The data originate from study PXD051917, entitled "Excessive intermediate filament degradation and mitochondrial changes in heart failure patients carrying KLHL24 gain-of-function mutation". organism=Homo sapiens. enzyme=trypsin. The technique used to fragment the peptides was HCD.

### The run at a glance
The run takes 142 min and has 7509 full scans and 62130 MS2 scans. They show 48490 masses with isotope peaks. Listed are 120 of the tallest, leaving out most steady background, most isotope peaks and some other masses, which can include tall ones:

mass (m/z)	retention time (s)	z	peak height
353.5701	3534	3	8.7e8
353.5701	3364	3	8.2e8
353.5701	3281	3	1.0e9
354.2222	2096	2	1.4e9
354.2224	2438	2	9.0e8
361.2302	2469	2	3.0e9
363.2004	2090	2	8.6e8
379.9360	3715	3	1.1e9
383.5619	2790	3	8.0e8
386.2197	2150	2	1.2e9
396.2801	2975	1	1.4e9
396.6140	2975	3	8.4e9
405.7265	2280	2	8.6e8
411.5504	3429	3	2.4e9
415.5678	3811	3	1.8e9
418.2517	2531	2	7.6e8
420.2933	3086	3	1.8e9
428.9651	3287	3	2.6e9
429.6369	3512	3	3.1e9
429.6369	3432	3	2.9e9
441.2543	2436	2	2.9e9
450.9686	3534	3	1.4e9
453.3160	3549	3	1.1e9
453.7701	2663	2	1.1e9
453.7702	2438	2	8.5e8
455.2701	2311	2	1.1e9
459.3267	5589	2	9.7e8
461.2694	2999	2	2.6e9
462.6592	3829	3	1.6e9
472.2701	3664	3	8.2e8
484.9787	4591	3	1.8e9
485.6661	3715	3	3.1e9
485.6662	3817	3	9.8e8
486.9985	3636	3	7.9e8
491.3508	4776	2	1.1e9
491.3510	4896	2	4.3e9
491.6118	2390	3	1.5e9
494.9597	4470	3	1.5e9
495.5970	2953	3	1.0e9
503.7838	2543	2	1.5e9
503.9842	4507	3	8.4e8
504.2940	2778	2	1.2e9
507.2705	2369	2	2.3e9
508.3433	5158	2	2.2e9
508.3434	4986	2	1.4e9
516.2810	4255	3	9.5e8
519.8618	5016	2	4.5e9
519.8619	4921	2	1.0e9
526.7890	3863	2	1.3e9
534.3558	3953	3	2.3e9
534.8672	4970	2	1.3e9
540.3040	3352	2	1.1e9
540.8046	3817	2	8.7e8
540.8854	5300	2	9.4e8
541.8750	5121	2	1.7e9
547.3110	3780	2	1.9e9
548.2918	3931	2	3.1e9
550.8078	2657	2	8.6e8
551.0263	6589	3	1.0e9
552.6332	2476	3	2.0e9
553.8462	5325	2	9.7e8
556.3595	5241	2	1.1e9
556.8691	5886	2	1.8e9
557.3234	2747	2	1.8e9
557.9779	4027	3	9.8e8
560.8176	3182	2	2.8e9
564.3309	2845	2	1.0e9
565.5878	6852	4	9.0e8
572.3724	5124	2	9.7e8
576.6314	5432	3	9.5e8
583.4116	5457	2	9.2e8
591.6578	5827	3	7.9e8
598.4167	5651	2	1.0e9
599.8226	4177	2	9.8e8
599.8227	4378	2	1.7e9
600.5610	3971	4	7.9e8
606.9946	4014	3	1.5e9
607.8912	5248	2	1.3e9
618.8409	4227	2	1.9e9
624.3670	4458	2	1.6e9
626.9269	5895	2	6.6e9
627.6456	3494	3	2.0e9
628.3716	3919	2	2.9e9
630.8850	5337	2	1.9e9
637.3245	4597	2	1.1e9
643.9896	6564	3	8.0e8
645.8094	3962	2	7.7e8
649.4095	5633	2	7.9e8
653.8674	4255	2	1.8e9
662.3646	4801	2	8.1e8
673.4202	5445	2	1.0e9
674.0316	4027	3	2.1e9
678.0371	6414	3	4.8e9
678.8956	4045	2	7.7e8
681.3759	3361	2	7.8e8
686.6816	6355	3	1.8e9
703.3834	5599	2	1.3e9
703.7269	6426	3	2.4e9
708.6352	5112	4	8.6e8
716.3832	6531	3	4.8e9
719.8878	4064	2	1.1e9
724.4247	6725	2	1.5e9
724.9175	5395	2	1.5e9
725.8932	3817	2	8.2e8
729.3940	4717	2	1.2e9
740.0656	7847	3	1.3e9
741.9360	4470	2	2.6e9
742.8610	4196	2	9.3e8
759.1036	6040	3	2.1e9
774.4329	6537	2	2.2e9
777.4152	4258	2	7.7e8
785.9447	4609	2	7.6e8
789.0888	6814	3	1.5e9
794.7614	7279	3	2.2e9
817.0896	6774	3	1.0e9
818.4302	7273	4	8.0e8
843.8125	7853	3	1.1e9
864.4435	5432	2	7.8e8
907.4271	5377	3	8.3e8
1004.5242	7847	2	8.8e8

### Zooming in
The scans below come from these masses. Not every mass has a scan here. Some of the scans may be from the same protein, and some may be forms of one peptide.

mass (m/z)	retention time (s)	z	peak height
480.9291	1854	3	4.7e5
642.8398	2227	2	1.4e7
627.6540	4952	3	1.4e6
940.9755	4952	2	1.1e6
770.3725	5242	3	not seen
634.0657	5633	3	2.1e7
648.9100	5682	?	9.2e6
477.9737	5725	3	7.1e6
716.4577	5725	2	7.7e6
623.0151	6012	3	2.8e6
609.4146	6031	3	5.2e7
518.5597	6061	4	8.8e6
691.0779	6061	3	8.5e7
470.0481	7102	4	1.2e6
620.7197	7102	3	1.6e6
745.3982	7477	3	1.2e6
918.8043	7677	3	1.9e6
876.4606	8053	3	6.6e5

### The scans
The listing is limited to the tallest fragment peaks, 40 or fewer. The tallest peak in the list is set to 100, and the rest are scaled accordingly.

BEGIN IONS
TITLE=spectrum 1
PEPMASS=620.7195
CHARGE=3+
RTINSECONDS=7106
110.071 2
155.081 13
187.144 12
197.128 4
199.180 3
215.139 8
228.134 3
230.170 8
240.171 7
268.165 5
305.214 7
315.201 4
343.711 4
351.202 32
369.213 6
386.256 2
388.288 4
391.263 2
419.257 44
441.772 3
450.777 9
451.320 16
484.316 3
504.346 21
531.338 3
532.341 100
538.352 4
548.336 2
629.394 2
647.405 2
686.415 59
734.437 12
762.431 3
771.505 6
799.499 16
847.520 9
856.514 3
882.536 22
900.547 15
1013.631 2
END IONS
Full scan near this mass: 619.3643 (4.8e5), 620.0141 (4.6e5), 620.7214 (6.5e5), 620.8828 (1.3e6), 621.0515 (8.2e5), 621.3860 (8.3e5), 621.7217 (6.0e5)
Peak identities:
155.081,internal-PG
187.144,internal-IT-CO
197.128,internal-IT-H2O
215.139,internal-IT
268.165,internal-IPG
305.214,tag ion
369.213,internal-PGIT
391.263,a(1)
419.257,b(1)
451.320,y(1)
504.346,a(2)
532.341,b(2)
538.352,y(2)
629.394,b(3)
686.415,b(4)
734.437,y(4)
771.505,a(5)
799.499,b(5)
847.520,y(5)
882.536,b(6)-H2O
900.547,b(6)
1013.631,b(7)
Candidate: [+304.2071]-NIPGITLLN[-17.0265]VSK[+304.2071]
Estimated probability: 75%
Source protein: Large ribosomal subunit protein uL4 (RPL4, P36578), if the peptide is right

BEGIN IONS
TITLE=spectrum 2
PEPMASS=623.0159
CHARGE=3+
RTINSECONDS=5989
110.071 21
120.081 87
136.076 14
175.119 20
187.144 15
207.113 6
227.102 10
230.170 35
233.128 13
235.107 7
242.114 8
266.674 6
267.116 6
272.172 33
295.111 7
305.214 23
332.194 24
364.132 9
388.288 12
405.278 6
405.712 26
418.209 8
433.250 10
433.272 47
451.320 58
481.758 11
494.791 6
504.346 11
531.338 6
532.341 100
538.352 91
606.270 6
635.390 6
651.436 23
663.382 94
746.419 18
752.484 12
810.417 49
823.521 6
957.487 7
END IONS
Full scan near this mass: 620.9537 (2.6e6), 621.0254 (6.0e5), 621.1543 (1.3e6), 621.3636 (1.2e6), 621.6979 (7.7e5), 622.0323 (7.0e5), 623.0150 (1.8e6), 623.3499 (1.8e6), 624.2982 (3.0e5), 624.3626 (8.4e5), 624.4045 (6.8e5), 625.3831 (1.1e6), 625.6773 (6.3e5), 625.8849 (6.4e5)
Peak identities:
120.081,imm. F
207.113,internal-FS-CO
235.107,internal-FS
267.116,internal-M[+15.9949]F-CO
295.111,internal-M[+15.9949]F
305.214,tag ion
405.278,a(1)
433.272,b(1)
451.320,y(1)
504.346,a(2)
532.341,b(2)
538.352,y(2)
635.390,a(3)
651.436,y(3)
663.382,b(3)
746.419,b(4)-CH4SO
752.484,y(4)
810.417,b(4)
823.521,y(5)
957.487,b(5)
Candidate: [+304.2071]-QVMM[+15.9949]FSATLSK[+304.2071]
Estimated probability: 99%
Source protein: Spliceosome RNA helicase DDX39B (DDX39B, Q13838)

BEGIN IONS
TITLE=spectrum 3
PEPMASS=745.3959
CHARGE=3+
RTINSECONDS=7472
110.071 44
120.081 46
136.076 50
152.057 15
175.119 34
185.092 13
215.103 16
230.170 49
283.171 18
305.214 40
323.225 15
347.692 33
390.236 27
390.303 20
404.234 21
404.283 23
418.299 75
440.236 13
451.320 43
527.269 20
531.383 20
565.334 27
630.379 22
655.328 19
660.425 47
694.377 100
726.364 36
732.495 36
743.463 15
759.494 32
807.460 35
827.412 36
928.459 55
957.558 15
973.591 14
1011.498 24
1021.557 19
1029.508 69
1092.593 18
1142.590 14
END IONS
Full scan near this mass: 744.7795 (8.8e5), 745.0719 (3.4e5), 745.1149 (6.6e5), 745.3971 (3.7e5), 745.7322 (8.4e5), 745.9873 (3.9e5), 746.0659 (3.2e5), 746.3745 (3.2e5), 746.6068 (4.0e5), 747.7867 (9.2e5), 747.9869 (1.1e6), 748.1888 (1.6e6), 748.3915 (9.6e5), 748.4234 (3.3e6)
Peak identities:
110.071,imm. H
175.119,y(1)
215.103,internal-VD
305.214,tag ion
390.303,a(1)
418.299,b(1)
440.236,y(3)
527.269,y(4)
565.334,b(2)
630.379,b(3)-CH4SO
655.328,y(5)
694.377,b(3)
726.364,y(6)
743.463,b(4)-CH4SO
807.460,b(4)
827.412,y(7)
928.459,y(8)
957.558,b(6)-CH4SO
1011.498,y(9)-H2O
1021.557,b(6)
1029.508,y(9)
1092.593,b(7)
1142.590,y(10)
Candidate: [+304.2071]-IM[+15.9949]EIVDAITTTAQSHQR
Estimated probability: 99%
Source protein: ATP-dependent 6-phosphofructokinase, muscle type (PFKM, P08237)

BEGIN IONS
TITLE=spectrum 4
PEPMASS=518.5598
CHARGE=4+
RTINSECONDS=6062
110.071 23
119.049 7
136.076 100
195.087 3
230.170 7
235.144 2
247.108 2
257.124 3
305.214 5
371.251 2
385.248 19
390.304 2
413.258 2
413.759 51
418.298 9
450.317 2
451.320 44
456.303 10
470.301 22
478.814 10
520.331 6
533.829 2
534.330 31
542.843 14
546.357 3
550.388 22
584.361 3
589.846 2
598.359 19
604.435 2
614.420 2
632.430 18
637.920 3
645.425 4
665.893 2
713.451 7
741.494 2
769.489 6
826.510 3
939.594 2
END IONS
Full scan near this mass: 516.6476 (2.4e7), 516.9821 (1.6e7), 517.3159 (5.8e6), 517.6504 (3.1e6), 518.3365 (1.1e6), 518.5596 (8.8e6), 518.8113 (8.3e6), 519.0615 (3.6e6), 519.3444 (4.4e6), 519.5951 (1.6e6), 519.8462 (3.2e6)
Peak identities:
110.071,imm. H
136.076,imm. Y
195.087,internal-HG
257.124,internal-QQ
305.214,tag ion
385.248,b(4) 2+
390.304,a(1)
413.759,b(5) 2+
418.298,b(1)
451.320,y(1)
470.301,b(6) 2+
534.330,b(7) 2+
550.388,y(2)
589.846,b(8)-NH3 2+
598.359,b(8) 2+
604.435,a(3)
614.420,b(3)-H2O
632.430,b(3)
713.451,y(3)
741.494,a(4)
769.489,b(4)
826.510,b(5)
939.594,b(6)
Candidate: [+304.2071]-LTLHGLQQYYVK[+304.2071]
Estimated probability: 99%
Source protein: Spliceosome RNA helicase DDX39B (DDX39B, Q13838) (or a close relative)

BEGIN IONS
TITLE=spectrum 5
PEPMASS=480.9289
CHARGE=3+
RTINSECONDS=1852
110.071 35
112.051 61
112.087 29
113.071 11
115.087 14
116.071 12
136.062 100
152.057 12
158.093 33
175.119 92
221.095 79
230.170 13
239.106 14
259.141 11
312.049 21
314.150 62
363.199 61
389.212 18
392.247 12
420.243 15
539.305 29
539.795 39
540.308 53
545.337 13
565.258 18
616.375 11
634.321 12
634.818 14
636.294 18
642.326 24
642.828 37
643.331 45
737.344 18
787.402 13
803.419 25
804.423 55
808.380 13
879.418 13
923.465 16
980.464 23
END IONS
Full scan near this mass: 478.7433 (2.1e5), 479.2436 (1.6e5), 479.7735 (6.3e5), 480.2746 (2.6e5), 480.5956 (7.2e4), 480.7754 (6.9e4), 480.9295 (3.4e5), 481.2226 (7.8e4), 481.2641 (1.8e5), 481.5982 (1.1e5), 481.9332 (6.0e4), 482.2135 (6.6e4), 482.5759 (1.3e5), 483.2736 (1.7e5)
Peak identities:
112.087,imm. R-NH3
158.093,y(1)-NH3
175.119,y(1)
259.141,y(2)-NH3
363.199,y(3)
539.795,b(8) 2+
545.337,b(2)-NH3
565.258,y(5)
616.375,b(3)-NH3
636.294,y(6)
737.344,y(7)
808.380,y(8)
879.418,y(9)
980.464,y(10)
Candidate: [+304.2071]-RTAATASDSTR
Estimated probability: 99%
Source protein: NEDD8-conjugating enzyme UBE2F (UBE2F, Q969M7)

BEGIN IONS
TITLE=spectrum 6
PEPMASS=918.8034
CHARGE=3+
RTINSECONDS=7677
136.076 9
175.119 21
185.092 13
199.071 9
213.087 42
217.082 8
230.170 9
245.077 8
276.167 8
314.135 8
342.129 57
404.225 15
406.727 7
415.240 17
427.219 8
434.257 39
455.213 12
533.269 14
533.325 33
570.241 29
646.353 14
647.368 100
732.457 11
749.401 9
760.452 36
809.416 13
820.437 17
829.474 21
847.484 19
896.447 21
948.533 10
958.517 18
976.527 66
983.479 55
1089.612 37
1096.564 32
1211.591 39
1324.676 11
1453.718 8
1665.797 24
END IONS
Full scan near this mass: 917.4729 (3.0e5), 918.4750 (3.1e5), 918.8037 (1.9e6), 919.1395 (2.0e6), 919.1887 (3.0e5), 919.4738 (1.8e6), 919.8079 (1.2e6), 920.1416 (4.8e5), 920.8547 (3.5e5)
Peak identities:
136.076,imm. Y
175.119,y(1)
185.092,internal-PD-CO
199.071,internal-SE-H2O
213.087,internal-PD
217.082,internal-SE
245.077,internal-DE
276.167,y(2)
342.129,internal-PDE
404.225,y(3)
427.219,internal-SELP
434.257,b(1)
455.213,internal-ELPD
533.269,y(4)
533.325,b(2)
570.241,internal-PDEID
646.353,y(5)
647.368,b(3)
732.457,a(4)
760.452,b(4)
809.416,y(6)
829.474,b(5)-H2O
847.484,b(5)
896.447,y(7)
948.533,a(6)
958.517,b(6)-H2O
976.527,b(6)
983.479,y(8)
1089.612,b(7)
1096.564,y(9)
1211.591,y(10)
1324.676,y(11)
1453.718,y(12)
1665.797,y(14)
Candidate: [+304.2071]-EVNISELPDEIDISSYIEQTR
Estimated probability: 99%
Source protein: Spliceosome RNA helicase DDX39B (DDX39B, Q13838)

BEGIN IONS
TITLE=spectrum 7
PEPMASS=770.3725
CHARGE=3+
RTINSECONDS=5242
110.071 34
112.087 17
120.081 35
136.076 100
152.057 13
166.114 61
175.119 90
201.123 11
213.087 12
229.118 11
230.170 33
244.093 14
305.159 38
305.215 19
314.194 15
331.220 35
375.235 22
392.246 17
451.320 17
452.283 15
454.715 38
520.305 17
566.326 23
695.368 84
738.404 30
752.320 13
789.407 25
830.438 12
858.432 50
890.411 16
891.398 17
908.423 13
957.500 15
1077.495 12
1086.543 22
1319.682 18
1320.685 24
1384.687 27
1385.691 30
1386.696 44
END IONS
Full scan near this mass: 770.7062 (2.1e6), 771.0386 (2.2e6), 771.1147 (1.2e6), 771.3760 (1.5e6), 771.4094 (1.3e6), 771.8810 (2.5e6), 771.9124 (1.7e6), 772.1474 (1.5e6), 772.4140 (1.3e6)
Peak identities:
112.087,imm. R-NH3
120.081,imm. F
136.076,imm. Y
166.114,y(2) 2+
175.119,y(1)
201.123,internal-VT
213.087,internal-PD
229.118,internal-VE
244.093,internal-NE
305.159,y(4) 2+
305.215,tag ion
314.194,y(2)-NH3
331.220,y(2)
452.283,b(1)
454.715,y(7) 2+
566.326,b(2)
695.368,b(3)
830.438,a(4)
858.432,b(4)
890.411,y(7)-H2O
891.398,y(7)-NH3
908.423,y(7)
957.500,b(5)
1086.543,b(6)
Candidate: [+304.2071]-FNEYVEVTDSPDYDRR
Estimated probability: 99%
Source protein: Phosphatase and actin regulator 2 (PHACTR2, O75167)

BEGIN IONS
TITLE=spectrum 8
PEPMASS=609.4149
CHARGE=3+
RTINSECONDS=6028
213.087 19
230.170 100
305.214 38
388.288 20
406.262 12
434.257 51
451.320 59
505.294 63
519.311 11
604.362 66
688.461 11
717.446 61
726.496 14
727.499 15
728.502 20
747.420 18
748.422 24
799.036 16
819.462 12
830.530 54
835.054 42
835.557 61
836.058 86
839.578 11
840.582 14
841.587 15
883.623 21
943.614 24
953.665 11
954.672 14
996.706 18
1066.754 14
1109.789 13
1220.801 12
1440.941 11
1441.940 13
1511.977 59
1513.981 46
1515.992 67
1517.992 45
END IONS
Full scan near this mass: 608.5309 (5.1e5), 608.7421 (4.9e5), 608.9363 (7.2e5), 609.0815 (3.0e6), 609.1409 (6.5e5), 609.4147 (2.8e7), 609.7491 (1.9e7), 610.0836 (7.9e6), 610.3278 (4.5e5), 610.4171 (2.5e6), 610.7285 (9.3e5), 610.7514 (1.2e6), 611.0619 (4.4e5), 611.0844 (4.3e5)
Peak identities:
305.214,tag ion
406.262,a(1)
434.257,b(1)
451.320,y(1)
505.294,b(2)
604.362,b(3)
688.461,b(7) 2+
717.446,b(4)
830.530,b(5)
883.623,y(2)
943.614,b(6)
996.706,y(3)
1109.789,y(4)
Candidate: [+304.2071]-EAVLLLK[+304.2071]K[+304.2071]
Estimated probability: 99%
Source protein: Large ribosomal subunit protein uL4 (RPL4, P36578)

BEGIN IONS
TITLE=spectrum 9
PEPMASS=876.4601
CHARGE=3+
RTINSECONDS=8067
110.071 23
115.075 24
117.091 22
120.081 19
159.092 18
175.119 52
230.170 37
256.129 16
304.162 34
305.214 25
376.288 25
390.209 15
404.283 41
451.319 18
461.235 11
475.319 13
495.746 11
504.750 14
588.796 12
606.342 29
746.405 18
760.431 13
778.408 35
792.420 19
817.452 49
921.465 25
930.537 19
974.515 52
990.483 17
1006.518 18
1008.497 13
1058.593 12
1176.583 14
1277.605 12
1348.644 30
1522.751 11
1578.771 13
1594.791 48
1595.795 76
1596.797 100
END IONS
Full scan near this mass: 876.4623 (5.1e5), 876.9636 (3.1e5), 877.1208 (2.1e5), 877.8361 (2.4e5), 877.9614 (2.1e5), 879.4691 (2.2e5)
Peak identities:
159.092,imm. W
175.119,y(1)
305.214,tag ion
390.209,y(4)
606.342,b(3)
760.431,y(8)
792.420,b(4)
817.452,y(9)
921.465,b(5)
930.537,y(10)
990.483,b(6)-H2O
1008.497,b(6)
1058.593,y(11)
1176.583,b(8)-H2O
Candidate: [+304.2071]-EATWESVSMMLQLGGTVIGSAR
Estimated probability: 90%
Source protein: ATP-dependent 6-phosphofructokinase, muscle type (PFKM, P08237)
Likely interfering peptide: [+304.2071]-VAGMDVELTVEER (2+), giving y(2) 304.162, b(2) 475.319, y(6) 746.405, b(5) 778.408, y(8) 974.515, b(7) 1006.518, y(11) 1277.605, y(12) 1348.644

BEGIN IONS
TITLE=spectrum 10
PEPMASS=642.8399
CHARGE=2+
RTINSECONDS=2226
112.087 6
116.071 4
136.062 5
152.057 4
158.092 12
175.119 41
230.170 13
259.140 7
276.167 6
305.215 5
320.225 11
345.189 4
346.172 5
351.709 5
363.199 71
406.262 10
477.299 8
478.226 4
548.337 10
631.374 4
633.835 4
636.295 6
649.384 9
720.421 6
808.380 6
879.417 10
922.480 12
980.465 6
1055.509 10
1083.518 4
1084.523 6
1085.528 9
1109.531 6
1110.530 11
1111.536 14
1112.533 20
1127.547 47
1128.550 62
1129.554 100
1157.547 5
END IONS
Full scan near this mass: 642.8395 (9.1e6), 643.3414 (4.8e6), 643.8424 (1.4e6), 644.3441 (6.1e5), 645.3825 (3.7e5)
Compared with scan 5, the neutral mass is about 156.10 Da lighter. Shared peaks include scan 5's y(1), y(3), y(6), y(8) and y(9).
Peak identities:
112.087,imm. R-NH3
158.092,y(1)-NH3
175.119,y(1)
259.140,y(2)-NH3
276.167,y(2)
305.215,tag ion
345.189,y(3)-H2O
346.172,y(3)-NH3
363.199,y(3)
406.262,b(1)
477.299,b(2)
478.226,y(4)
548.337,b(3)
631.374,b(4)-H2O
633.835,precursor-H2O 2+
636.295,y(6)
649.384,b(4)
720.421,b(5)
808.380,y(8)
879.417,y(9)
922.480,b(7)
Candidate: [+304.2071]-TAATASDSTR
Estimated probability: 99%
Source protein: NEDD8-conjugating enzyme UBE2F (UBE2F, Q969M7)

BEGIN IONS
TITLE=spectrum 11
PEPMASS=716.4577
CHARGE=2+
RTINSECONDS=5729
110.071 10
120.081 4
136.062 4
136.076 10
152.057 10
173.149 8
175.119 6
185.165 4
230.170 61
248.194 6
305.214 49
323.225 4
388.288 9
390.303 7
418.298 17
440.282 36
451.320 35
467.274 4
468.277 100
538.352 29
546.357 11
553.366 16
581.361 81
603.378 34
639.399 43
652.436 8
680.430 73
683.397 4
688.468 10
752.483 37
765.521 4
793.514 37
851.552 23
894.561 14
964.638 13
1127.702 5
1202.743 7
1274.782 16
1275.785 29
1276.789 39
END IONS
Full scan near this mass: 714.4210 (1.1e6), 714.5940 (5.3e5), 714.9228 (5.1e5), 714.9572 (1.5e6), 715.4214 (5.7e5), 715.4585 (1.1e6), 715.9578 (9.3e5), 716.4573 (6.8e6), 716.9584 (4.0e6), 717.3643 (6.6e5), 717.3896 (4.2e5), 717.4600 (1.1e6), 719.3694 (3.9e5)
Peak identities:
136.076,imm. Y
305.214,tag ion
440.282,a(1)
451.320,y(1)
468.277,b(1)
538.352,y(2)
553.366,a(2)
581.361,b(2)
639.399,y(3)
652.436,a(3)
680.430,b(3)
752.483,y(4)
765.521,a(4)
793.514,b(4)
851.552,y(5)
894.561,b(5)
964.638,y(6)
Candidate: [+304.2071]-YIVLTSK[+304.2071]
Estimated probability: 99%
Source protein: Plasma alpha-L-fucosidase (FUCA2, Q9BTY2)

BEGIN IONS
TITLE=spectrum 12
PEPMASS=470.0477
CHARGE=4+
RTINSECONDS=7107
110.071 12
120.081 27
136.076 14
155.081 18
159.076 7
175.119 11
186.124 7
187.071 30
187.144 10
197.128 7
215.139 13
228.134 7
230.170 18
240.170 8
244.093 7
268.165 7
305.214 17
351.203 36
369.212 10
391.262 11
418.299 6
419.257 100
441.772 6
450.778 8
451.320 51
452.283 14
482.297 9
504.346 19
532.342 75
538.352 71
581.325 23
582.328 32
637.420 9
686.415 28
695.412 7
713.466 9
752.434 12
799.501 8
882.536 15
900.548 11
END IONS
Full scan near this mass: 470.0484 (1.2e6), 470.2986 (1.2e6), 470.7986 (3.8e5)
Peak identities:
155.081,internal-PG
187.144,internal-IT-CO
197.128,internal-IT-H2O
215.139,internal-IT
228.134,internal-LN
268.165,internal-IPG
305.214,tag ion
369.212,internal-PGIT
391.262,a(1)
419.257,b(1)
451.320,y(1)
482.297,internal-PGITL
504.346,a(2)
532.342,b(2)
538.352,y(2)
637.420,y(3)
686.415,b(4)
799.501,b(5)
882.536,b(6)-H2O
900.548,b(6)
Candidate: [+304.2071]-NIPGITLLNVSK[+304.2071]
Estimated probability: 99%
Source protein: Large ribosomal subunit protein uL4 (RPL4, P36578)

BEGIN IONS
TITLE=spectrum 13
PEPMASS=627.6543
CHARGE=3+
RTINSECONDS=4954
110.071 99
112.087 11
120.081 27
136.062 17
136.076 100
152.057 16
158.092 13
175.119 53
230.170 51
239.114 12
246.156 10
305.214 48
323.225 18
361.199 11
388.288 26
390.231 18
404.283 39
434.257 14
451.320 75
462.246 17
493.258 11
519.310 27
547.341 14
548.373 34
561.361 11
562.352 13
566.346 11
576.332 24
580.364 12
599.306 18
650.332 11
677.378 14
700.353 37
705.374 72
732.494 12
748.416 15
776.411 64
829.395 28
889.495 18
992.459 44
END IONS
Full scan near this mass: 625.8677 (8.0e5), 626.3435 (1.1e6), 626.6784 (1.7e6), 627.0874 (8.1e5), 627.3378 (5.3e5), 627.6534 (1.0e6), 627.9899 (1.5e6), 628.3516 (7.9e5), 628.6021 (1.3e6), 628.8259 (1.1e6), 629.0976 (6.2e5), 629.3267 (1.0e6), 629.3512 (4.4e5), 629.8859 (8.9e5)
Peak identities:
110.071,imm. H
112.087,imm. R-NH3
136.076,imm. Y
158.092,y(1)-NH3
175.119,y(1)
239.114,internal-TH
305.214,tag ion
361.199,y(2)
404.283,b(1)
462.246,y(3)
519.310,b(2)
576.332,b(3)
599.306,y(4)
677.378,a(4)
700.353,y(5)
705.374,b(4)
748.416,a(5)
776.411,b(5)
829.395,y(6)
889.495,b(6)
992.459,y(7)
Candidate: [+304.2071]-VN[+0.9840]GEAIYETHTWR
Estimated probability: 99%
Source protein: Plasma alpha-L-fucosidase (FUCA2, Q9BTY2)

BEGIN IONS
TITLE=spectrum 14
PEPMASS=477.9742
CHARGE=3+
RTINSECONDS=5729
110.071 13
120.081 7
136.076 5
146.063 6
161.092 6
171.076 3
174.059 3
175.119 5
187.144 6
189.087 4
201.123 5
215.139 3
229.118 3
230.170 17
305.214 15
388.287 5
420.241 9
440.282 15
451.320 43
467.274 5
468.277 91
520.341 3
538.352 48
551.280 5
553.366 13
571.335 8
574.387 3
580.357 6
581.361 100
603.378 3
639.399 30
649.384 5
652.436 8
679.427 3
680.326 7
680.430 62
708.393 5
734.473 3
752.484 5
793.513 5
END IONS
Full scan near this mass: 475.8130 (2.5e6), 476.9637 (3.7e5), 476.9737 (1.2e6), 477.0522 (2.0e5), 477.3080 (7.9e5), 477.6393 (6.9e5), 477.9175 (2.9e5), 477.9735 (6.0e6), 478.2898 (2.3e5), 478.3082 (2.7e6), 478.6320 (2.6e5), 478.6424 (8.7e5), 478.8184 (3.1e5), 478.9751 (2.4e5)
Same neutral mass as scan 11, at another charge and at about the same time. The peaks in common include scan 11's b(1), b(2), b(3), b(4), y(1), y(2), y(3) and y(4).
Peak identities:
136.076,imm. Y
161.092,internal-TS-CO
171.076,internal-TS-H2O
187.144,internal-LT-CO
189.087,internal-TS
215.139,internal-LT
305.214,tag ion
440.282,a(1)
451.320,y(1)
468.277,b(1)
520.341,y(2)-H2O
538.352,y(2)
553.366,a(2)
581.361,b(2)
639.399,y(3)
652.436,a(3)
680.430,b(3)
734.473,y(4)-H2O
752.484,y(4)
793.513,b(4)
Candidate: [+304.2071]-YIVLTSK[+304.2071]
Estimated probability: 99%
Source protein: Plasma alpha-L-fucosidase (FUCA2, Q9BTY2)

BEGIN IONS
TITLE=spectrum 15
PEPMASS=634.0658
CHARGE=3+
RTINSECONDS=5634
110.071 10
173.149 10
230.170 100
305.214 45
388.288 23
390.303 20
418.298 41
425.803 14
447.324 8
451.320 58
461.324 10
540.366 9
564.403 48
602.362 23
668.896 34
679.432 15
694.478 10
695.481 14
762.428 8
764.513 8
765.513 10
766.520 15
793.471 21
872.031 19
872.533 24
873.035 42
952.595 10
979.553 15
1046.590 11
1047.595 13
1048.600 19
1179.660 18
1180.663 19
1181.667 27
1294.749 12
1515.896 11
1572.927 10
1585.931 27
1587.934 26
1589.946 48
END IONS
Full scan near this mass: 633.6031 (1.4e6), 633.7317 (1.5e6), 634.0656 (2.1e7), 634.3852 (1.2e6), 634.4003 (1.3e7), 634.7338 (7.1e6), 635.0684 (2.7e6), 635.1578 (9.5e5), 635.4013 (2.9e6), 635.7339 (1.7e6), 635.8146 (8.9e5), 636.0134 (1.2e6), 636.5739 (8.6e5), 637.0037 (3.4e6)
Peak identities:
305.214,tag ion
390.303,a(1)
418.298,b(1)
425.803,b(2) 2+
451.320,y(1)
461.324,b(3) 2+
564.403,y(2)
668.896,b(6) 2+
679.432,y(3)
793.471,y(4)
979.553,y(5)
Candidate: [+304.2071]-LK[+304.2071]AWNDIK[+304.2071]
Estimated probability: 99%
Source protein: Large ribosomal subunit protein uL4 (RPL4, P36578)

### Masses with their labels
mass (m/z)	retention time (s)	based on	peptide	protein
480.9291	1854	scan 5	[+304.2071]-RTAATASDSTR	UBE2F
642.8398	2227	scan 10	[+304.2071]-TAATASDSTR	UBE2F
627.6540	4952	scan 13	[+304.2071]-VN[+0.9840]GEAIYETHTWR	FUCA2
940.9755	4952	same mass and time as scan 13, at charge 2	[+304.2071]-VN[+0.9840]GEAIYETHTWR	FUCA2
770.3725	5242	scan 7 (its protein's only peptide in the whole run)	[+304.2071]-FNEYVEVTDSPDYDRR	PHACTR2 (rests on one peptide)
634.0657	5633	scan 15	[+304.2071]-LK[+304.2071]AWNDIK[+304.2071]	RPL4
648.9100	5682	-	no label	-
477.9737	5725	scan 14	[+304.2071]-YIVLTSK[+304.2071]	FUCA2
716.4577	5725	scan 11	[+304.2071]-YIVLTSK[+304.2071]	FUCA2
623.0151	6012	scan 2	[+304.2071]-QVMM[+15.9949]FSATLSK[+304.2071]	DDX39B
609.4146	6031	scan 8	[+304.2071]-EAVLLLK[+304.2071]K[+304.2071]	RPL4
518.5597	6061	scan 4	[+304.2071]-LTLHGLQQYYVK[+304.2071]	DDX39B (or a close relative)
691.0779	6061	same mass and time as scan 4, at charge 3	[+304.2071]-LTLHGLQQYYVK[+304.2071]	DDX39B (or a close relative)
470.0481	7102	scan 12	[+304.2071]-NIPGITLLNVSK[+304.2071]	RPL4
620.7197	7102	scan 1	[+304.2071]-NIPGITLLN[-17.0265]VSK[+304.2071] (uncertain)	RPL4, if the peptide is right
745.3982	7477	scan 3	[+304.2071]-IM[+15.9949]EIVDAITTTAQSHQR	PFKM
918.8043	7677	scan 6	[+304.2071]-EVNISELPDEIDISSYIEQTR	DDX39B
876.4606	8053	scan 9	[+304.2071]-EATWESVSMMLQLGGTVIGSAR	PFKM

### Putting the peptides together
- Scans 2, 4 and 6: 3 peptides of Spliceosome RNA helicase DDX39B (DDX39B, Q13838). These scans cover residues 223-233, 257-268 and 408-428 of its 428 residues. 1 of the peptides could also come from a close relative.
- Scans 3 and 9: 2 peptides of ATP-dependent 6-phosphofructokinase, muscle type (PFKM, P08237). These scans cover residues 67-88 and 185-201 of its 780 residues.
- Scans 5 and 10: 2 peptides of NEDD8-conjugating enzyme UBE2F (UBE2F, Q969M7). These scans cover residues 18-28 of its 185 residues.
- Scans 8, 12 and 15: 3 peptides of Large ribosomal subunit protein uL4 (RPL4, P36578). These scans cover residues 166-181 and 223-234 of its 427 residues. Scan 1 may belong here too.
- Scans 11, 13 and 14: 2 peptides of Plasma alpha-L-fucosidase (FUCA2, Q9BTY2). These scans cover residues 128-134 and 362-374 of its 467 residues.